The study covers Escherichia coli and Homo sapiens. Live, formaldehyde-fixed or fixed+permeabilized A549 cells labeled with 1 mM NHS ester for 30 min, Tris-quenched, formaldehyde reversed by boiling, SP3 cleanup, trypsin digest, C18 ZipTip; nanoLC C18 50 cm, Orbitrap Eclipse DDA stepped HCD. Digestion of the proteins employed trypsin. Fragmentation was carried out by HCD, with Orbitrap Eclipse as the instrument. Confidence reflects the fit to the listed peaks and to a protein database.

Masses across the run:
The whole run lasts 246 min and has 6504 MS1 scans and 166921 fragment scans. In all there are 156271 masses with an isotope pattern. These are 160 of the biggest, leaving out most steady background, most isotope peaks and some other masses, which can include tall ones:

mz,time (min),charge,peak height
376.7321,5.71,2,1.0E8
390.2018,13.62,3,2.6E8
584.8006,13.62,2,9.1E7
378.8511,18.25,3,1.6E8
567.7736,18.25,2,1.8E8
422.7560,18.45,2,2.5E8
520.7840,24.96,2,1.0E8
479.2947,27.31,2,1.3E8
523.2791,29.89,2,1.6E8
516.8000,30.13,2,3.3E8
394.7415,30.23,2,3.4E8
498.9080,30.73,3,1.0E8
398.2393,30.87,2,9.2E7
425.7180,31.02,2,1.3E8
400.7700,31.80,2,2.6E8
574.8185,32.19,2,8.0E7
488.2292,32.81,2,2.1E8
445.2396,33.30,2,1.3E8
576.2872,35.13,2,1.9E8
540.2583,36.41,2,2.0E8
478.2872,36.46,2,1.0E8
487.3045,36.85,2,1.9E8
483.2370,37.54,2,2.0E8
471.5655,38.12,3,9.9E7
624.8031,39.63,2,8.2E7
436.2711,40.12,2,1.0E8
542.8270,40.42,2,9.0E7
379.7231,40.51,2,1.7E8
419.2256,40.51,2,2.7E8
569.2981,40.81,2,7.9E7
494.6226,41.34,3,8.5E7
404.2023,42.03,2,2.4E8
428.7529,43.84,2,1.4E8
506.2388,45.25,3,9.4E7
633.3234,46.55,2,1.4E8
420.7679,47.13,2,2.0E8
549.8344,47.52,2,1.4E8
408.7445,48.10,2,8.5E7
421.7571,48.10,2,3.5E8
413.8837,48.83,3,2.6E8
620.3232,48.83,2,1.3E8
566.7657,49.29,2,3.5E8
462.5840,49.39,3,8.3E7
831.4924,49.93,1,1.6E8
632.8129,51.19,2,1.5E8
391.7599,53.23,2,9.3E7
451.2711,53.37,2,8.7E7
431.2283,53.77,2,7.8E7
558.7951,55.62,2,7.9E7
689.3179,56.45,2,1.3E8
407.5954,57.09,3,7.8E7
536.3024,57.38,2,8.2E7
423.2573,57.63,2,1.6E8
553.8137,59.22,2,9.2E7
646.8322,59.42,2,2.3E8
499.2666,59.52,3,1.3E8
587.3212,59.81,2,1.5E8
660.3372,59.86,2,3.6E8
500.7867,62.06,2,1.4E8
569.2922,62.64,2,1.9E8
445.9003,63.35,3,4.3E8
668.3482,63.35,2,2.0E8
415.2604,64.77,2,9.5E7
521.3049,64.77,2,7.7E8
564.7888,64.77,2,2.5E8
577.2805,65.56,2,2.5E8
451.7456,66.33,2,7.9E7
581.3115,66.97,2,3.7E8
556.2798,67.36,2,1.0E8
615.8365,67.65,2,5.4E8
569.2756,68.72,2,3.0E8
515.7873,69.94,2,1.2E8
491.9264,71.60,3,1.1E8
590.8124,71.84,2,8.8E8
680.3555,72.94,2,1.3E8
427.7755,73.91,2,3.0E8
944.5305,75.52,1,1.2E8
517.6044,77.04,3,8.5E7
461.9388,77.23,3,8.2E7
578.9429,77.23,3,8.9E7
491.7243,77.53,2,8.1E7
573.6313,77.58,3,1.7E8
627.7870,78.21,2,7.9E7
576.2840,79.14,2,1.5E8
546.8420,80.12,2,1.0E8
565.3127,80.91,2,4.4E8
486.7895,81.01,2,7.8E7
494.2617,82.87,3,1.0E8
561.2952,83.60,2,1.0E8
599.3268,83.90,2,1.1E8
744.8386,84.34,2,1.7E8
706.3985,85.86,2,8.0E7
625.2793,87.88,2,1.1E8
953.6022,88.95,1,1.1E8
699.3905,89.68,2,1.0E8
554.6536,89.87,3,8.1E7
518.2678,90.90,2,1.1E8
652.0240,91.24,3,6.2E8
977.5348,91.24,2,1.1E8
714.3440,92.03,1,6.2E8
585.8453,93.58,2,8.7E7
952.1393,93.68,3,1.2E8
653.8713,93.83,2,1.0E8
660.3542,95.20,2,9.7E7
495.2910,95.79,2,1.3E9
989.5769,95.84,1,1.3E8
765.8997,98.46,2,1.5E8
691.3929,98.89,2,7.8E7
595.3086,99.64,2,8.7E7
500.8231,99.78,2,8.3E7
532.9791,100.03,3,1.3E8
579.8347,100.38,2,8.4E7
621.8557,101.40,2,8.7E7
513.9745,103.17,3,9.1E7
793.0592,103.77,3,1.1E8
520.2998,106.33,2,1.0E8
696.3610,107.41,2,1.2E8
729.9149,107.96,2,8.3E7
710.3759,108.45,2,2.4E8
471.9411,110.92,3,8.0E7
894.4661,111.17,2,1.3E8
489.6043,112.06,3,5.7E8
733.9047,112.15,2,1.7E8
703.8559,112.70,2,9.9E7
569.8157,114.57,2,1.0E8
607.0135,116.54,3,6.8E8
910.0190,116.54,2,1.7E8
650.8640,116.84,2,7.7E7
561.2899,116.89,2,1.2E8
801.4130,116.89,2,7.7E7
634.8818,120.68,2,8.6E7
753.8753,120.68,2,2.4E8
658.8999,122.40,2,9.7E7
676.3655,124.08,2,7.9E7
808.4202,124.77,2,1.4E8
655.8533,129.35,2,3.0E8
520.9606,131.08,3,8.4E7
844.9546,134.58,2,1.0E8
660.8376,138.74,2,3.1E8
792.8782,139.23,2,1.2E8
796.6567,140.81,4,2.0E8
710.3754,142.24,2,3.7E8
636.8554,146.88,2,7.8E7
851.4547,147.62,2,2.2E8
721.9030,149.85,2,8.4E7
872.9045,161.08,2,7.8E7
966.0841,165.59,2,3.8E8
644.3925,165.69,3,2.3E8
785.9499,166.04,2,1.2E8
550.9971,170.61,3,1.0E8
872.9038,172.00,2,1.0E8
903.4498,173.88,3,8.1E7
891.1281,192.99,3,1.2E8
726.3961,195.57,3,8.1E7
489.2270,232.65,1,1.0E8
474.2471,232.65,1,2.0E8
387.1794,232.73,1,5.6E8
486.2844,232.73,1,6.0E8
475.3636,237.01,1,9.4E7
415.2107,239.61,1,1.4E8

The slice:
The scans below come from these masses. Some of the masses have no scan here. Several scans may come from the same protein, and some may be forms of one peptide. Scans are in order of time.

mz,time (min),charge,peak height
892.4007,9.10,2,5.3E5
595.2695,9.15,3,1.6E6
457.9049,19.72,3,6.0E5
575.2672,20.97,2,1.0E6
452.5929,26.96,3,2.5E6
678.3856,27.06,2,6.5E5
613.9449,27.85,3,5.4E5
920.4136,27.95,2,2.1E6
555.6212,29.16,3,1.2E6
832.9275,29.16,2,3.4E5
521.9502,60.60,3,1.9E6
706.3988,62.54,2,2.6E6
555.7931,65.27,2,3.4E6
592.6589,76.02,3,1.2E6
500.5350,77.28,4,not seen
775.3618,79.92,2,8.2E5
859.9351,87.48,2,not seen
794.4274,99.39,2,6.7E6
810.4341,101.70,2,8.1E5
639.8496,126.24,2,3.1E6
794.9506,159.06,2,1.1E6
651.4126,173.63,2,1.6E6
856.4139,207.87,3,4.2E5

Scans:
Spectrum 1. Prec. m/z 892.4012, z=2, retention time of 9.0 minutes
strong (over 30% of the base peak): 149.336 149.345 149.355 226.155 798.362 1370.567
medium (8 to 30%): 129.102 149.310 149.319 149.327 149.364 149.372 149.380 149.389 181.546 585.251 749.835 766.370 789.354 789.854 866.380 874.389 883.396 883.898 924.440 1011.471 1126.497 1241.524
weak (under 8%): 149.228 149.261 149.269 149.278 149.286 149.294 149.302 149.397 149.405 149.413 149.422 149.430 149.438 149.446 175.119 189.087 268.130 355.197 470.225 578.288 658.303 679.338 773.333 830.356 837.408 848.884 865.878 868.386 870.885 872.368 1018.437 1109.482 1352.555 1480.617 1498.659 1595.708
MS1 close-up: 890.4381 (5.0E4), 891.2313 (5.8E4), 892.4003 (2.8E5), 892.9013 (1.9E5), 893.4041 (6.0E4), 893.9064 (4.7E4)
Possible peptides:
1. STPKEDDSSASTSQSTR | 0.99
Labelled peaks: 175.119 -> y1 | 189.087 -> b2 | 226.155 -> int PK | 268.130 -> b3-H2O | 355.197 -> int PKE | 470.225 -> int PKED | 578.288 -> y5 | 585.251 -> int PKEDD | 658.303 -> b6 | 679.338 -> y6 | 749.835 -> y14^2+ | 766.370 -> y7 | 773.333 -> b7 | 789.354 -> y15-H2O^2+ | 789.854 -> y15-NH3^2+ | 798.362 -> y15^2+ | 837.408 -> y8 | 848.884 -> y16^2+ | 883.396 -> precursor-H2O^2+ | 883.898 -> precursor-H2O^2+ isotope | 924.440 -> y9 | 1011.471 -> y10 | 1018.437 -> b10 | 1126.497 -> y11 | 1241.524 -> y12 | 1352.555 -> y13-H2O | 1370.567 -> y13 | 1498.659 -> y14 | 1595.708 -> y15

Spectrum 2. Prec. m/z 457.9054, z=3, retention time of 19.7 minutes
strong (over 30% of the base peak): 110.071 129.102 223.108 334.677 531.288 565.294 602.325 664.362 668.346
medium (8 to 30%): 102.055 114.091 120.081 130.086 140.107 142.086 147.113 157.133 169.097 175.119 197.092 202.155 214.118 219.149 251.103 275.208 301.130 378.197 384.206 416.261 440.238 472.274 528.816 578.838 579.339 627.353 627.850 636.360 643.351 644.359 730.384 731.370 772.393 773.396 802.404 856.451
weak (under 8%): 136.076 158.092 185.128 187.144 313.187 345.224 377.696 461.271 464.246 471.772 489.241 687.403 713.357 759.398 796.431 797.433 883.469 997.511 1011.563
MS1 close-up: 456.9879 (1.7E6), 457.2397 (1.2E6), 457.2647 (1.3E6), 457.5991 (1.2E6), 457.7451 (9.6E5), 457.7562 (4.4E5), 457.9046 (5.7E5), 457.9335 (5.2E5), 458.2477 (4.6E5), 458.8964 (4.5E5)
Possible peptides:
1. SKYHPDEVGK[Propionyl]R | 0.40
Labelled peaks: 102.055 -> Imm-E | 110.071 -> Imm-H | 136.076 -> Imm-Y | 158.092 -> y1-NH3 | 175.119 -> y1 | 416.261 -> y3 | 627.353 -> y5-NH3 | 759.398 -> y6 | 856.451 -> y7

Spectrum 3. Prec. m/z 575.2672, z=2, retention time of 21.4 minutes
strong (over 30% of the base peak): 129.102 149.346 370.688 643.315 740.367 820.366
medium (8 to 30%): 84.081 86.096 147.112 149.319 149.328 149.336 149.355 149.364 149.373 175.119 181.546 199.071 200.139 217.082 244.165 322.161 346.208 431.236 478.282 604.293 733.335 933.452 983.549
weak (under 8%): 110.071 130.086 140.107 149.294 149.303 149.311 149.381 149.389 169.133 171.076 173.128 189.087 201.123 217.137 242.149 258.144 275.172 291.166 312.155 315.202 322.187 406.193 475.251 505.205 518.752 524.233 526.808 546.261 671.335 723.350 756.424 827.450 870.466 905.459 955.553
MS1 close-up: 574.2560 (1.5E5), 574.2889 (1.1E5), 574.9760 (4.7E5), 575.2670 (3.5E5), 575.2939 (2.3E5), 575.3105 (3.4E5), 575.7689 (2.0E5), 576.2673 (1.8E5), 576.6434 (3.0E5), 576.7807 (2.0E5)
Possible peptides:
1. ESLSEEEAQK | 0.99
Labelled peaks: 84.081 -> Imm-K-NH3 | 86.096 -> Imm-L/I | 129.102 -> y1-H2O | 130.086 -> y1-NH3 | 147.112 -> y1 | 189.087 -> a2 | 199.071 -> b2-H2O | 217.082 -> b2 | 258.144 -> y2-NH3 | 275.172 -> y2 | 312.155 -> b3-H2O | 346.208 -> y3 | 475.251 -> y4 | 604.293 -> y5 | 733.335 -> y6 | 820.366 -> y7 | 933.452 -> y8
Probable second peptide in the scan: AKIQDKEGIPPDQQR, charge 3, m/z 574.98; its peaks: 175.119 -> y1 | 200.139 -> b2 | 431.236 -> y3 | 546.261 -> y4 | 643.315 -> y5 | 740.367 -> y6 | 870.466 -> b8 | 983.549 -> b9

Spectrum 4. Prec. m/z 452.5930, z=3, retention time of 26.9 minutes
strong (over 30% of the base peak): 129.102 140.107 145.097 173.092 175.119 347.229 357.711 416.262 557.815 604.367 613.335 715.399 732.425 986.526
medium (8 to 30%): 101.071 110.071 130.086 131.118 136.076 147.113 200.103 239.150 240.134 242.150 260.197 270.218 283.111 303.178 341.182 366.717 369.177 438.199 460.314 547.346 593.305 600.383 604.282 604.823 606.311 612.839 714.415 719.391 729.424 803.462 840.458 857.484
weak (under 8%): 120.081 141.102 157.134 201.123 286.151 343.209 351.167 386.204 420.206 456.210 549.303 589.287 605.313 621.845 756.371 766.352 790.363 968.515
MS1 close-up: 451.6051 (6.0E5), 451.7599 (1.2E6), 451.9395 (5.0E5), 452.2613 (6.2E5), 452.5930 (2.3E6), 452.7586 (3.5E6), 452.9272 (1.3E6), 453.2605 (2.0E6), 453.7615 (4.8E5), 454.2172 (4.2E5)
Possible peptides:
1. LQKEQEK[Propionyl]LQR | 0.90
Labelled peaks: 101.071 -> Imm-Q | 175.119 -> y1 | 242.150 -> b2 | 286.151 -> y2-NH3 | 303.178 -> y2 | 386.204 -> int QKE | 416.262 -> y3 | 549.303 -> y8-NH3^2+ | 557.815 -> y8^2+ | 600.383 -> y4 | 612.839 -> y9-H2O^2+ | 613.335 -> y9-NH3^2+ | 621.845 -> y9^2+ | 729.424 -> y5 | 840.458 -> y6-NH3 | 857.484 -> y6 | 968.515 -> y7-H2O | 986.526 -> y7

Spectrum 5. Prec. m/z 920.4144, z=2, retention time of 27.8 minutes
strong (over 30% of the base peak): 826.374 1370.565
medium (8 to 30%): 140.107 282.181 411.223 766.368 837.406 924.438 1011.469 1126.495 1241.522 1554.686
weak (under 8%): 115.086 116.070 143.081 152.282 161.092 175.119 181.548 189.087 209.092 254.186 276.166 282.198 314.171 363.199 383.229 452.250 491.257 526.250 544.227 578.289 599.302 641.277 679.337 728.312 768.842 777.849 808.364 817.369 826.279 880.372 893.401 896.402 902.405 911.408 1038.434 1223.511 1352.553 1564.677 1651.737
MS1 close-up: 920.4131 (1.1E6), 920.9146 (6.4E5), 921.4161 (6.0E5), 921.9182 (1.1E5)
Against scan 1, the neutral mass is about 56.03 Da heavier. Shared peaks include scan 1's y6, y7, y8, y9, y10, y11, y12 and y13. Moved by the same mass, divided by the ion's charge: scan 1's y14 to 1554.686, y14^2+ to 777.849, y15 to 1651.737, y15^2+ to 826.374.
Possible peptides:
1. STPK[Propionyl]EDDSSASTSQSTR | 0.90
Labelled peaks: 161.092 -> a2 | 175.119 -> y1 | 189.087 -> b2 | 254.186 -> int PK[Propionyl]-CO | 276.166 -> y2 | 282.181 -> int PK[Propionyl] | 314.171 -> int K[Propionyl]E | 363.199 -> y3 | 383.229 -> int TPK[Propionyl] | 411.223 -> int PK[Propionyl]E | 452.250 -> b4-H2O | 491.257 -> y4 | 526.250 -> int PK[Propionyl]ED | 544.227 -> int K[Propionyl]EDD | 578.289 -> y5 | 599.302 -> b5 | 641.277 -> int PK[Propionyl]EDD | 679.337 -> y6 | 728.312 -> int PK[Propionyl]EDDS | 766.368 -> y7 | 768.842 -> y14-H2O^2+ | 777.849 -> y14^2+ | 817.369 -> y15-H2O^2+ | 826.374 -> y15^2+ | 837.406 -> y8 | 911.408 -> precursor-H2O^2+ | 924.438 -> y9 | 1011.469 -> y10 | 1126.495 -> y11 | 1223.511 -> y12-H2O | 1241.522 -> y12 | 1352.553 -> y13-H2O | 1370.565 -> y13 | 1554.686 -> y14 | 1651.737 -> y15

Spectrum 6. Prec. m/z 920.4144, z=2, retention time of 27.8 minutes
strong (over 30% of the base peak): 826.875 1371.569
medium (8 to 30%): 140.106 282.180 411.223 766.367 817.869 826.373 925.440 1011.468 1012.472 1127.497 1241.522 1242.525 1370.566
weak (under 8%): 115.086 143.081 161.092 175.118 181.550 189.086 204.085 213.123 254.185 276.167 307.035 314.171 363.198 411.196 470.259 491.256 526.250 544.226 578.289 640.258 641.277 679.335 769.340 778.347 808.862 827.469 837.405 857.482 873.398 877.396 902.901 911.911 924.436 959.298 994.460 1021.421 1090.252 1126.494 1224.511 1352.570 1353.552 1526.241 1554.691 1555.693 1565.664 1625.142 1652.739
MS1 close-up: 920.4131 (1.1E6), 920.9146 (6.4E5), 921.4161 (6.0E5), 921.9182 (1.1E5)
The same precursor as scan 5 and at about the same time. Shared peaks include that scan's y8, y9, y10, y11, y12, y13, y14 and y15^2+.
Possible peptides:
1. STPK[Propionyl]EDDSSASTSQSTR | 0.90
Labelled peaks: 161.092 -> a2 | 175.118 -> y1 | 189.086 -> b2 | 276.167 -> y2 | 363.198 -> y3 | 411.223 -> int PK[Propionyl]E | 470.259 -> b4 | 491.256 -> y4 | 526.250 -> int PK[Propionyl]ED | 544.226 -> int K[Propionyl]EDD | 578.289 -> y5 | 641.277 -> int PK[Propionyl]EDD | 679.335 -> y6 | 766.367 -> y7 | 769.340 -> y14-NH3^2+ | 826.373 -> y15^2+ | 837.405 -> y8 | 924.436 -> y9 | 1011.468 -> y10 | 1126.494 -> y11 | 1241.522 -> y12 | 1370.566 -> y13 | 1554.691 -> y14

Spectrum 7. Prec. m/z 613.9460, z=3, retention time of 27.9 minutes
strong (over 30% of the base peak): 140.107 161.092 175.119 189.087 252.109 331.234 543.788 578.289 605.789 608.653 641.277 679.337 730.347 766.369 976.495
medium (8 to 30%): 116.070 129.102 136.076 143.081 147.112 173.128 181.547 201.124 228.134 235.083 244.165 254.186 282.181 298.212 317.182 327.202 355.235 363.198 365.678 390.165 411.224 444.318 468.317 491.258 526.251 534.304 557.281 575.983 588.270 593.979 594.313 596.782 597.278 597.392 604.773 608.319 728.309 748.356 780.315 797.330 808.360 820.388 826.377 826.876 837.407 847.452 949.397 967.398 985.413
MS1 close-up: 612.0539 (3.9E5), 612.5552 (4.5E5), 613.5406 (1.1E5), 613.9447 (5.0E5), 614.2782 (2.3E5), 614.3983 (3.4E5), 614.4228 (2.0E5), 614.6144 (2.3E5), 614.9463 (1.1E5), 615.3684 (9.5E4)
Same neutral mass as scan 5, at another charge and at about the same time. Recurring here: that scan's y1, y3, y4, y5, y6, y7, y8 and y15^2+.
Possible peptides:
1. STPK[Propionyl]EDDSSASTSQSTR | 0.85
Labelled peaks: 161.092 -> a2 | 175.119 -> y1 | 189.087 -> b2 | 363.198 -> y3 | 411.224 -> int PK[Propionyl]E | 491.258 -> y4 | 526.251 -> int PK[Propionyl]ED | 578.289 -> y5 | 641.277 -> int PK[Propionyl]EDD | 679.337 -> y6 | 728.309 -> int PK[Propionyl]EDDS | 748.356 -> y7-H2O | 766.369 -> y7 | 826.377 -> y15^2+ | 826.876 -> y15^2+ isotope | 837.407 -> y8 | 985.413 -> b9-H2O

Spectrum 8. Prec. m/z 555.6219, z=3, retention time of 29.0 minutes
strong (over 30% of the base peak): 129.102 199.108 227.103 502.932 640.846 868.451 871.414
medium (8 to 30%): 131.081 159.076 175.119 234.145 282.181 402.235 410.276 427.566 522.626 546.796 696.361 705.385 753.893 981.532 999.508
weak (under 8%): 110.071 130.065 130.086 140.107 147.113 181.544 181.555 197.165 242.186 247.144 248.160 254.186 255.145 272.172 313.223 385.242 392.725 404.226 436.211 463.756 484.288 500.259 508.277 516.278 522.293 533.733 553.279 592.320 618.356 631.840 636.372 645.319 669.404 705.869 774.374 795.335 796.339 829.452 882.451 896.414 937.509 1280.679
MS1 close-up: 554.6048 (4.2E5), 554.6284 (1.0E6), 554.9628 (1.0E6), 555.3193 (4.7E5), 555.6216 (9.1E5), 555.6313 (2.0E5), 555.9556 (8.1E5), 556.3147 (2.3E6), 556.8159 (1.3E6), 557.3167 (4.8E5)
Possible peptides:
1. SAPEPK[Propionyl]KPEENPASK | 0.90
Labelled peaks: 129.102 -> y1-H2O | 130.086 -> y1-NH3 | 131.081 -> a2 | 147.113 -> y1 | 159.076 -> b2 | 234.145 -> y2 | 402.235 -> y4 | 410.276 -> int PK[Propionyl]K | 436.211 -> y8^2+ | 500.259 -> y9^2+ | 502.932 -> y13^3+ | 508.277 -> int PEPK[Propionyl] | 516.278 -> y5 | 592.320 -> y10^2+ | 631.840 -> y11-H2O^2+ | 636.372 -> int PEPK[Propionyl]K | 640.846 -> y11^2+ | 645.319 -> y6 | 696.361 -> y12-H2O^2+ | 753.893 -> y13^2+ | 871.414 -> y8 | 999.508 -> y9 | 1280.679 -> y11

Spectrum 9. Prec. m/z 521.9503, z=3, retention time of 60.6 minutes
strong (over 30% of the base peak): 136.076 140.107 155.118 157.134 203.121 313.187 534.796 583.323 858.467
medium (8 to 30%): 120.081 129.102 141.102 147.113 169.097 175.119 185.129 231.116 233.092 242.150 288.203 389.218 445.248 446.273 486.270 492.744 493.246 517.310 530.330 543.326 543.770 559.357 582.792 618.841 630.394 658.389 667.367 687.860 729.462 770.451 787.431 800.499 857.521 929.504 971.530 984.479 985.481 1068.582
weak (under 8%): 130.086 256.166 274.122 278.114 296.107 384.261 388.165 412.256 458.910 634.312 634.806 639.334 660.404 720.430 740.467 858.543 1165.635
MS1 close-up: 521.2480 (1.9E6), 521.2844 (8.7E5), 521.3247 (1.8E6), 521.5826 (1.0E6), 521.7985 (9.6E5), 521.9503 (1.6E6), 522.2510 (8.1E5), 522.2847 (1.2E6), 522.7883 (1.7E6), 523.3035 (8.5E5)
Possible peptides:
1. VMPAPPPKENAWVK | 0.90
Labelled peaks: 129.102 -> y1-H2O | 130.086 -> y1-NH3 | 147.113 -> y1 | 203.121 -> a2 | 231.116 -> b2 | 445.248 -> y12^3+ | 486.270 -> y8^2+ | 534.796 -> y9^2+ | 583.323 -> y10^2+ | 618.841 -> y11^2+ | 667.367 -> y12^2+ | 971.530 -> y8 | 1068.582 -> y9 | 1165.635 -> y10
Probable second peptide in the scan: LAAEQELIR, charge 2, m/z 521.80; its peaks: 175.119 -> y1 | 185.129 -> b2 | 256.166 -> b3 | 288.203 -> y2 | 530.330 -> y4 | 658.389 -> y5 | 787.431 -> y6 | 858.467 -> y7 | 929.504 -> y8

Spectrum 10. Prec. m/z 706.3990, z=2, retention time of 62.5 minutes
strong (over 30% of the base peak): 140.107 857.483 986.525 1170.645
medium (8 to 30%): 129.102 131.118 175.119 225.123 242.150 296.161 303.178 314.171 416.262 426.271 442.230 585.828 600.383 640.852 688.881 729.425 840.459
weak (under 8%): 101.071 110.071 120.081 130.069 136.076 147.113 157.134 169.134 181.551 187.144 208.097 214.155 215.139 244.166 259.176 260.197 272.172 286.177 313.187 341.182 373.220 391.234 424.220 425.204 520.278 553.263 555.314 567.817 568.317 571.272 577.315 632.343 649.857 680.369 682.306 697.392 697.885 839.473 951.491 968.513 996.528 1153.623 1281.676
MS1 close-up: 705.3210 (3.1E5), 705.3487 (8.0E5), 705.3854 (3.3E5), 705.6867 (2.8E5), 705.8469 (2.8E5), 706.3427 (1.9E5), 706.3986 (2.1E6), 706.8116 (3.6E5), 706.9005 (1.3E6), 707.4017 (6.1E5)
Compared with scan 4, this peptide measures about 56.03 Da heavier. Shared peaks include that scan's b2, y1, y2, y3, y4, y5, y6 and y7. Moved by the same mass, divided by the ion's charge: that scan's y8^2+ to 585.828, y9^2+ to 649.857.
Possible peptides:
1. LQK[Propionyl]EQEK[Propionyl]LQR | 0.90
Labelled peaks: 101.071 -> Imm-Q | 175.119 -> y1 | 214.155 -> a2 | 225.123 -> b2-NH3 | 242.150 -> b2 | 286.177 -> int K[Propionyl]E-CO | 296.161 -> int K[Propionyl]E-H2O | 303.178 -> y2 | 313.187 -> int QK[Propionyl] | 314.171 -> int K[Propionyl]E | 416.262 -> y3 | 424.220 -> int QK[Propionyl]E-H2O | 426.271 -> b3 | 442.230 -> int QK[Propionyl]E | 555.314 -> b4 | 571.272 -> int K[Propionyl]EQE | 577.315 -> y8-NH3^2+ | 585.828 -> y8^2+ | 600.383 -> y4 | 640.852 -> y9-H2O^2+ | 649.857 -> y9^2+ | 697.392 -> precursor-H2O^2+ | 697.885 -> precursor-NH3^2+ | 729.425 -> y5 | 839.473 -> y6-H2O | 840.459 -> y6-NH3 | 857.483 -> y6 | 968.513 -> y7-H2O | 986.525 -> y7 | 996.528 -> b7 | 1153.623 -> y8-NH3 | 1170.645 -> y8 | 1281.676 -> y9-NH3

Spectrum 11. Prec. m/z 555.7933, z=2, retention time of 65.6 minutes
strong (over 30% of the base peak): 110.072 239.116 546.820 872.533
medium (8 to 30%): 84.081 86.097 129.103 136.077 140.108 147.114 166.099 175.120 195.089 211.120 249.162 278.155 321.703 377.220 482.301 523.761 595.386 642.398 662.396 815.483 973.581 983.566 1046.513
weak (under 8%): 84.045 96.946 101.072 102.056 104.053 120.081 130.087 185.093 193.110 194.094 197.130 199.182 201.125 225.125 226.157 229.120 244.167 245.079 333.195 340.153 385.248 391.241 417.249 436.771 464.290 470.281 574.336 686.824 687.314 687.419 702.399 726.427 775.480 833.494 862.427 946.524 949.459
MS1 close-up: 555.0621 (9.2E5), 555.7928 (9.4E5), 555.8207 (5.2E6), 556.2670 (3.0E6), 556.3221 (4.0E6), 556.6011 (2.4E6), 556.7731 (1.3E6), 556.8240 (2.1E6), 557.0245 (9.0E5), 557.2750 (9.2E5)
Possible peptides:
1. [Gln->pyro-Glu]-QLDEPKLER | 0.90
Labelled peaks: 84.045 -> a1 | 84.081 -> Imm-K-NH3 | 86.097 -> Imm-L/I | 101.072 -> Imm-Q | 102.056 -> Imm-E | 175.120 -> y1 | 197.130 -> a2 | 225.125 -> b2 | 321.703 -> y5^2+ | 340.153 -> b3 | 377.220 -> y6-H2O^2+ | 417.249 -> y3 | 642.398 -> y5

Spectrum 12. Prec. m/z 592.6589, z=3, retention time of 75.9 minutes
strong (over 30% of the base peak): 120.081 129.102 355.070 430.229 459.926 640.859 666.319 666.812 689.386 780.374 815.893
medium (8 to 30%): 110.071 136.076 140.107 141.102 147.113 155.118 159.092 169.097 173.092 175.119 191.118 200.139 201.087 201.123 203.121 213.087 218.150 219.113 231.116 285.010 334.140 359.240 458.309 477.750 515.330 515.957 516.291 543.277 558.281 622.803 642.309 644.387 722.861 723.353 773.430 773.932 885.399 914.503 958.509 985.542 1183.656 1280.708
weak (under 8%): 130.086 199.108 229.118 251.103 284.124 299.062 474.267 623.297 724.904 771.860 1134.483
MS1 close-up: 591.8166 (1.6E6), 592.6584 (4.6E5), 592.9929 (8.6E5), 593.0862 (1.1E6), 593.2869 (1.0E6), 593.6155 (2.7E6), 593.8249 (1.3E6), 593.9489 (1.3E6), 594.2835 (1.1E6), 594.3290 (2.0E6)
Compared with scan 9, the neutral mass is about 212.13 Da heavier. The peaks in common include that scan's b2. Moved by the same mass, divided by the ion's charge: that scan's y1 to 359.240 (y2 here), y8 to 1183.656 (y9 here), y9 to 1280.708 (y10 here), y9^2+ to 640.859 (y10^2+ here), y10^2+ to 689.386 (y11^2+ here).
Possible peptides:
1. VMPAPPPKENAWVK[Propionyl]R | 0.90
Labelled peaks: 159.092 -> Imm-W | 175.119 -> y1 | 203.121 -> a2 | 231.116 -> b2 | 359.240 -> y2 | 458.309 -> y3 | 515.957 -> y13^3+ | 516.291 -> y13^3+ isotope | 558.281 -> b11-NH3^2+ | 640.859 -> y10^2+ | 644.387 -> y4 | 689.386 -> y11^2+ | 724.904 -> y12^2+ | 773.430 -> y13^2+ | 773.932 -> y13^2+ isotope | 958.509 -> y7 | 1183.656 -> y9 | 1280.708 -> y10

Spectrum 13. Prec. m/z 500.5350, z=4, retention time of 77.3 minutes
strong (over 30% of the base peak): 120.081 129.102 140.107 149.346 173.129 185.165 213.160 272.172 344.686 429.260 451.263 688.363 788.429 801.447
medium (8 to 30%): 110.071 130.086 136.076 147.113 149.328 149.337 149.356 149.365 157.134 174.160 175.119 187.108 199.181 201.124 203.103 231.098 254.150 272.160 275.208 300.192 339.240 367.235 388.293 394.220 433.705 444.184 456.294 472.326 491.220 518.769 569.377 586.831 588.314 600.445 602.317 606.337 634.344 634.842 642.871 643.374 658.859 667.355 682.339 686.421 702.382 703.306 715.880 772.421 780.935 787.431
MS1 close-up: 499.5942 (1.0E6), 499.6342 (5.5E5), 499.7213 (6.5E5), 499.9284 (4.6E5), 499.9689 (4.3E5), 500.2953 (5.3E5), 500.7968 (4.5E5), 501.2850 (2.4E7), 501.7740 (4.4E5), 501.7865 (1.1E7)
Possible peptides:
1. DDRGPPQRPK[Propionyl]LNLK[Propionyl]PR | 0.35
Labelled peaks: 175.119 -> y1 | 272.172 -> y2 | 444.184 -> b4 | 456.294 -> y3 | 569.377 -> y4 | 602.317 -> b10^2+ | 658.859 -> b11^2+ | 715.880 -> b12^2+ | 772.421 -> b13^2+

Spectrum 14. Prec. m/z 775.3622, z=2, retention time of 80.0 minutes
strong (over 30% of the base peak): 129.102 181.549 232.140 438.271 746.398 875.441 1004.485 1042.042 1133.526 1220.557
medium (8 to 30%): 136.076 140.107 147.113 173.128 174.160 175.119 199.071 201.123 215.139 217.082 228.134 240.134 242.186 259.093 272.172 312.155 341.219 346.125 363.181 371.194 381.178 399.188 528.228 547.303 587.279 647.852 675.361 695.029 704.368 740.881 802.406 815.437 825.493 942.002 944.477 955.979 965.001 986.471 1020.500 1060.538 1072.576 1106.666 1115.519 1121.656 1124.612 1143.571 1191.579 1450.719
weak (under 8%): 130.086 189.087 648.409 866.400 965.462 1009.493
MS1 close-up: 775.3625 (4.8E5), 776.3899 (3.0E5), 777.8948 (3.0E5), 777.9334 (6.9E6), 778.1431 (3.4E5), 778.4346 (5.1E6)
Relative to scan 3, this peptide measures about 400.19 Da heavier. Shared peaks include that scan's b2. Moved by the same mass: that scan's y1 to 547.303 (y4 here), y2 to 675.361 (y5 here), y3 to 746.398 (y6 here), y4 to 875.441 (y7 here), y5 to 1004.485 (y8 here).
Possible peptides:
1. ESLSEEEAQK[Propionyl]MGR | 0.90
Labelled peaks: 173.128 -> int SL-CO | 175.119 -> y1 | 189.087 -> a2 | 199.071 -> b2-H2O | 201.123 -> int SL | 217.082 -> b2 | 232.140 -> y2 | 259.093 -> int EE | 312.155 -> b3-H2O | 346.125 -> int SEE | 363.181 -> y3 | 399.188 -> b4-H2O | 528.228 -> b5-H2O | 547.303 -> y4 | 675.361 -> y5 | 746.398 -> y6 | 875.441 -> y7 | 986.471 -> y8-H2O | 1004.485 -> y8 | 1115.519 -> y9-H2O | 1133.526 -> y9 | 1220.557 -> y10

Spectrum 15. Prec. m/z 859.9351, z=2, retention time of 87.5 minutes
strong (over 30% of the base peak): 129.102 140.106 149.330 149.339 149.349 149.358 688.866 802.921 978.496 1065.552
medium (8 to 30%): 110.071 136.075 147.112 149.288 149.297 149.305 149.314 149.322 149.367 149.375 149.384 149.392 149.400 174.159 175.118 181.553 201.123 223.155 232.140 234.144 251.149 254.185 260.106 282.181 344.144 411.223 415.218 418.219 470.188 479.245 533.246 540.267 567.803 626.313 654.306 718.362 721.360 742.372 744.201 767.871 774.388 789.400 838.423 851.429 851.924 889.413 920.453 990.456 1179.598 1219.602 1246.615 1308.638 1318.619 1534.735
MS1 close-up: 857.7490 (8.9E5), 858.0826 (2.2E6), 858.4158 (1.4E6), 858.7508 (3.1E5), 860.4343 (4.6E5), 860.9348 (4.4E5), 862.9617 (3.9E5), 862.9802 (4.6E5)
Possible peptides:
1. K[Propionyl]PEENPASK[Propionyl]FSSASK | 0.90
Labelled peaks: 129.102 -> y1-H2O | 147.112 -> y1 | 234.144 -> y2 | 254.185 -> a2 | 282.181 -> b2 | 411.223 -> b3 | 479.245 -> y5 | 540.267 -> b4 | 626.313 -> y6 | 654.306 -> b5 | 767.871 -> y14^2+ | 1065.552 -> y10 | 1179.598 -> y11 | 1308.638 -> y12 | 1534.735 -> y14

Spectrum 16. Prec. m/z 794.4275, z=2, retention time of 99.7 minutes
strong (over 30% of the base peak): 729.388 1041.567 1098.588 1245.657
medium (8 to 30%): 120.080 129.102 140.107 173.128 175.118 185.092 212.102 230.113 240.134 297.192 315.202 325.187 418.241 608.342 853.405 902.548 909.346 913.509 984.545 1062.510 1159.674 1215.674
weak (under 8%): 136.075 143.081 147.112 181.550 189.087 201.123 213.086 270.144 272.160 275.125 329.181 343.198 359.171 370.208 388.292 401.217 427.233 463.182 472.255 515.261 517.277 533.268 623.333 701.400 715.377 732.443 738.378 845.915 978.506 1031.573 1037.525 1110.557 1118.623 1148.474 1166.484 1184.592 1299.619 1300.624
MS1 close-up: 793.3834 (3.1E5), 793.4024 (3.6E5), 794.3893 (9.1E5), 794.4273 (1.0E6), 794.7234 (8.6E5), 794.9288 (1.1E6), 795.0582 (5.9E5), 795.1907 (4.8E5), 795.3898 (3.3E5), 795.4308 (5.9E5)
Possible peptides:
1. AASIFGGAK[Propionyl]PVDTAAR | 0.90
Labelled peaks: 120.080 -> Imm-F | 143.081 -> b2 | 173.128 -> int SI-CO | 175.118 -> y1 | 201.123 -> int SI | 212.102 -> b3-H2O | 230.113 -> b3 | 272.160 -> int ASI | 315.202 -> a4 | 325.187 -> b4-H2O | 343.198 -> b4 | 370.208 -> int GGAK[Propionyl] | 401.217 -> y4-NH3 | 418.241 -> y4 | 472.255 -> b5-H2O | 515.261 -> y5-H2O | 533.268 -> y5 | 623.333 -> y12^2+ | 729.388 -> y7 | 913.509 -> y8 | 984.545 -> y9 | 1041.567 -> y10 | 1098.588 -> y11 | 1245.657 -> y12

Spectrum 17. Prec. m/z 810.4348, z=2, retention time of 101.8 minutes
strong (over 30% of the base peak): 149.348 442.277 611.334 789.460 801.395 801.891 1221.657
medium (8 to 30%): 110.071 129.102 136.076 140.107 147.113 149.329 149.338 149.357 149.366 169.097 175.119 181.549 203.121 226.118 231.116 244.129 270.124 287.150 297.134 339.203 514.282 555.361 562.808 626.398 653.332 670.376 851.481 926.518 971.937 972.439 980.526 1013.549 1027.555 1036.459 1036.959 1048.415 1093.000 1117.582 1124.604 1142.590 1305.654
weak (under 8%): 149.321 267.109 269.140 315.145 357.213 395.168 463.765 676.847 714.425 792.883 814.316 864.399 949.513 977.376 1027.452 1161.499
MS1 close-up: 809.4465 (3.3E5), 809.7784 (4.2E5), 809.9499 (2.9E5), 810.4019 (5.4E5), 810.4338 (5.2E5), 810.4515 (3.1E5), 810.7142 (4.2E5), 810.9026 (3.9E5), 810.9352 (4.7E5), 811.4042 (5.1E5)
Possible peptides:
1. VMPAPPPK[Propionyl]ENAWVK | 0.40
Labelled peaks: 129.102 -> y1-H2O | 147.113 -> y1 | 203.121 -> a2 | 231.116 -> b2 | 514.282 -> y8^2+ | 562.808 -> y9^2+ | 611.334 -> y10^2+ | 1027.555 -> y8 | 1124.604 -> y9 | 1221.657 -> y10

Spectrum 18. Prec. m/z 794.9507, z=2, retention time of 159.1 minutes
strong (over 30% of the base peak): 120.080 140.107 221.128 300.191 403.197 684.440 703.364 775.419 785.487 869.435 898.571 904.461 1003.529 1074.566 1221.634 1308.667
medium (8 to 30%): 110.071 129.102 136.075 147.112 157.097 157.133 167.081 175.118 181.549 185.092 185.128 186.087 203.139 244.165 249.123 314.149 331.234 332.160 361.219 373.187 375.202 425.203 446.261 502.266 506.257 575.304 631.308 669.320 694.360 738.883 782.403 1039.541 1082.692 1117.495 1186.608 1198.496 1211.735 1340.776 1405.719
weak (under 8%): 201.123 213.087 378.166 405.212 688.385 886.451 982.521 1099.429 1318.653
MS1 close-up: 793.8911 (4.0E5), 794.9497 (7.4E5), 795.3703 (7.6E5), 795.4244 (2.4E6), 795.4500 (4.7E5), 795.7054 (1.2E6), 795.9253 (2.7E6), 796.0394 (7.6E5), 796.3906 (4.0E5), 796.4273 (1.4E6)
Possible peptides:
1. TFEEK[Propionyl]LTPLLSVR | 0.90
Labelled peaks: 120.080 -> Imm-F | 175.118 -> y1 | 221.128 -> a2 | 249.123 -> b2 | 300.191 -> int LSV | 361.219 -> y3 | 378.166 -> b3 | 684.440 -> y6 | 785.487 -> y7 | 898.571 -> y8 | 1082.692 -> y9 | 1211.735 -> y10 | 1340.776 -> y11

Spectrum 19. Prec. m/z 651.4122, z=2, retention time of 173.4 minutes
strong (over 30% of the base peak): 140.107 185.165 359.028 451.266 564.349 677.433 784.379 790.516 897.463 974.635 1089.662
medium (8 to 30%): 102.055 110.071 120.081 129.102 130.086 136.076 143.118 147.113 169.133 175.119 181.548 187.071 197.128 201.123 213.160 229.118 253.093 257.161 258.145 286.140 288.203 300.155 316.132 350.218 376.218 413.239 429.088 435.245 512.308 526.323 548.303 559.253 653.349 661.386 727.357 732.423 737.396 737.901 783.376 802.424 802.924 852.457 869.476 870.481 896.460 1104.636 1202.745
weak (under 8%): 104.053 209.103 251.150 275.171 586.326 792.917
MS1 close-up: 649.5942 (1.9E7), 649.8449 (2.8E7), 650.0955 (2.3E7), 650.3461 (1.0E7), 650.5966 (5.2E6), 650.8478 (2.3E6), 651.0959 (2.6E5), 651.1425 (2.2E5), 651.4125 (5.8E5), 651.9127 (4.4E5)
Possible peptides:
1. VLDK[Propionyl]LLLYLR | 0.90
Labelled peaks: 136.076 -> Imm-Y | 175.119 -> y1 | 185.165 -> a2 | 213.160 -> b2 | 288.203 -> y2 | 413.239 -> int LDK[Propionyl] | 451.266 -> y3 | 512.308 -> b4 | 526.323 -> int LDK[Propionyl]L | 564.349 -> y4 | 677.433 -> y5 | 790.516 -> y6 | 974.635 -> y7 | 1089.662 -> y8 | 1202.745 -> y9

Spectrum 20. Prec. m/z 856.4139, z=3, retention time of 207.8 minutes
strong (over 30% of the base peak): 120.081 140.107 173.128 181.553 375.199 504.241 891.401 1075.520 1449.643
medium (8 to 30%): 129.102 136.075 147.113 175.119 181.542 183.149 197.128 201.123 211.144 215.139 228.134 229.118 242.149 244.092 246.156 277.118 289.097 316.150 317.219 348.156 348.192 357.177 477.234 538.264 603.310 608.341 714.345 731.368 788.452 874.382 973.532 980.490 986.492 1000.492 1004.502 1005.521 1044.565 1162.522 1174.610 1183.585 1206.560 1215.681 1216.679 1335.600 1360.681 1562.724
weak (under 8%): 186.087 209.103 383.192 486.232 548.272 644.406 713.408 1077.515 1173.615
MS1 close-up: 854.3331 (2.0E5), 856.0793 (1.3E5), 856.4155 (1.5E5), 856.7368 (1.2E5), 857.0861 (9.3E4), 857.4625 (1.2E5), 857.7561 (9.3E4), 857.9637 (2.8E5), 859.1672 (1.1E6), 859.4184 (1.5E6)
Possible peptides:
1. SLFEASQQLLNEMK[Propionyl]C[Carbamidomethyl]QVEEAR isolated at M+1 | 0.90
Labelled peaks: 120.081 -> Imm-F | 173.128 -> a2 | 175.119 -> y1 | 201.123 -> b2 | 228.134 -> int LN | 229.118 -> int VE | 242.149 -> int QL | 244.092 -> int NE | 246.156 -> y2 | 277.118 -> int FE | 289.097 -> int C[Carbamidomethyl]Q | 348.156 -> int FEA | 348.192 -> b3 | 357.177 -> int LNE | 375.199 -> y3 | 477.234 -> b4 | 486.232 -> y4-H2O | 504.241 -> y4 | 538.264 -> y8^2+ | 548.272 -> b5 | 603.310 -> y5 | 714.345 -> y6-NH3 | 731.368 -> y6 | 891.401 -> y7 | 986.492 -> b9-H2O | 1004.502 -> b9 | 1075.520 -> y8 | 1206.560 -> y9 | 1335.600 -> y10 | 1360.681 -> b12 | 1449.643 -> y11 | 1562.724 -> y12

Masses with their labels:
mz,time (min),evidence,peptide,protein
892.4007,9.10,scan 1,STPKEDDSSASTSQSTR,EIF4B
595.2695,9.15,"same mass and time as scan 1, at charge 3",STPKEDDSSASTSQSTR,EIF4B
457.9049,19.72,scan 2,SKYHPDEVGK[Propionyl]R (only a guess),"SRRT, if the peptide is right"
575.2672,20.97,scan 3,ESLSEEEAQK,SRRT
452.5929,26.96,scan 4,LQKEQEK[Propionyl]LQR,EIF4B
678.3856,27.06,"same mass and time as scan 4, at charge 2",LQKEQEK[Propionyl]LQR,EIF4B
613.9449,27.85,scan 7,STPK[Propionyl]EDDSSASTSQSTR,EIF4B
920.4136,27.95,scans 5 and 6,STPK[Propionyl]EDDSSASTSQSTR,EIF4B
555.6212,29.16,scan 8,SAPEPK[Propionyl]KPEENPASK,EIF4B
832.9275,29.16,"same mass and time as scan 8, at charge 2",SAPEPK[Propionyl]KPEENPASK,EIF4B
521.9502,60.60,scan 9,VMPAPPPKENAWVK,EIF4B
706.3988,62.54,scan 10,LQK[Propionyl]EQEK[Propionyl]LQR,EIF4B
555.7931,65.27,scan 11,[Gln->pyro-Glu]-QLDEPKLER,EIF4B
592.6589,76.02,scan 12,VMPAPPPKENAWVK[Propionyl]R,EIF4B
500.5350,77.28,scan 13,DDRGPPQRPK[Propionyl]LNLK[Propionyl]PR (only a guess),"EIF4B, if the peptide is right"
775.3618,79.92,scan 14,ESLSEEEAQK[Propionyl]MGR,SRRT
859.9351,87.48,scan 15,K[Propionyl]PEENPASK[Propionyl]FSSASK,EIF4B
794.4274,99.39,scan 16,AASIFGGAK[Propionyl]PVDTAAR,EIF4B
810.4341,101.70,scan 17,VMPAPPPK[Propionyl]ENAWVK (only a guess),"EIF4B, if the peptide is right"
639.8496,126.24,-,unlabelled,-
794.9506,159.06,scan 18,TFEEK[Propionyl]LTPLLSVR,SRRT
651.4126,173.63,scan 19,VLDK[Propionyl]LLLYLR,SRRT
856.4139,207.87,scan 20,SLFEASQQLLNEMK[Propionyl]C[Carbamidomethyl]QVEEAR isolated at M+1,SMCHD1

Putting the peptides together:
- Scans 1, 4, 5, 6, 7, 8, 9, 10, 11, 12, 15 and 16: 8 peptides of Eukaryotic translation initiation factor 4B (EIF4B, P23588). These scans cover residues 340-372, 380-398, 473-487 and 572-592 of its 611 residues. Scans 13 and 17 may belong here too.
- Scans 3, 14, 18 and 19: 4 peptides of Serrate RNA effector molecule homolog (SRRT, Q9BXP5). These scans cover residues 608-617 and 665-690 of its 876 residues. Scan 2 may belong here too.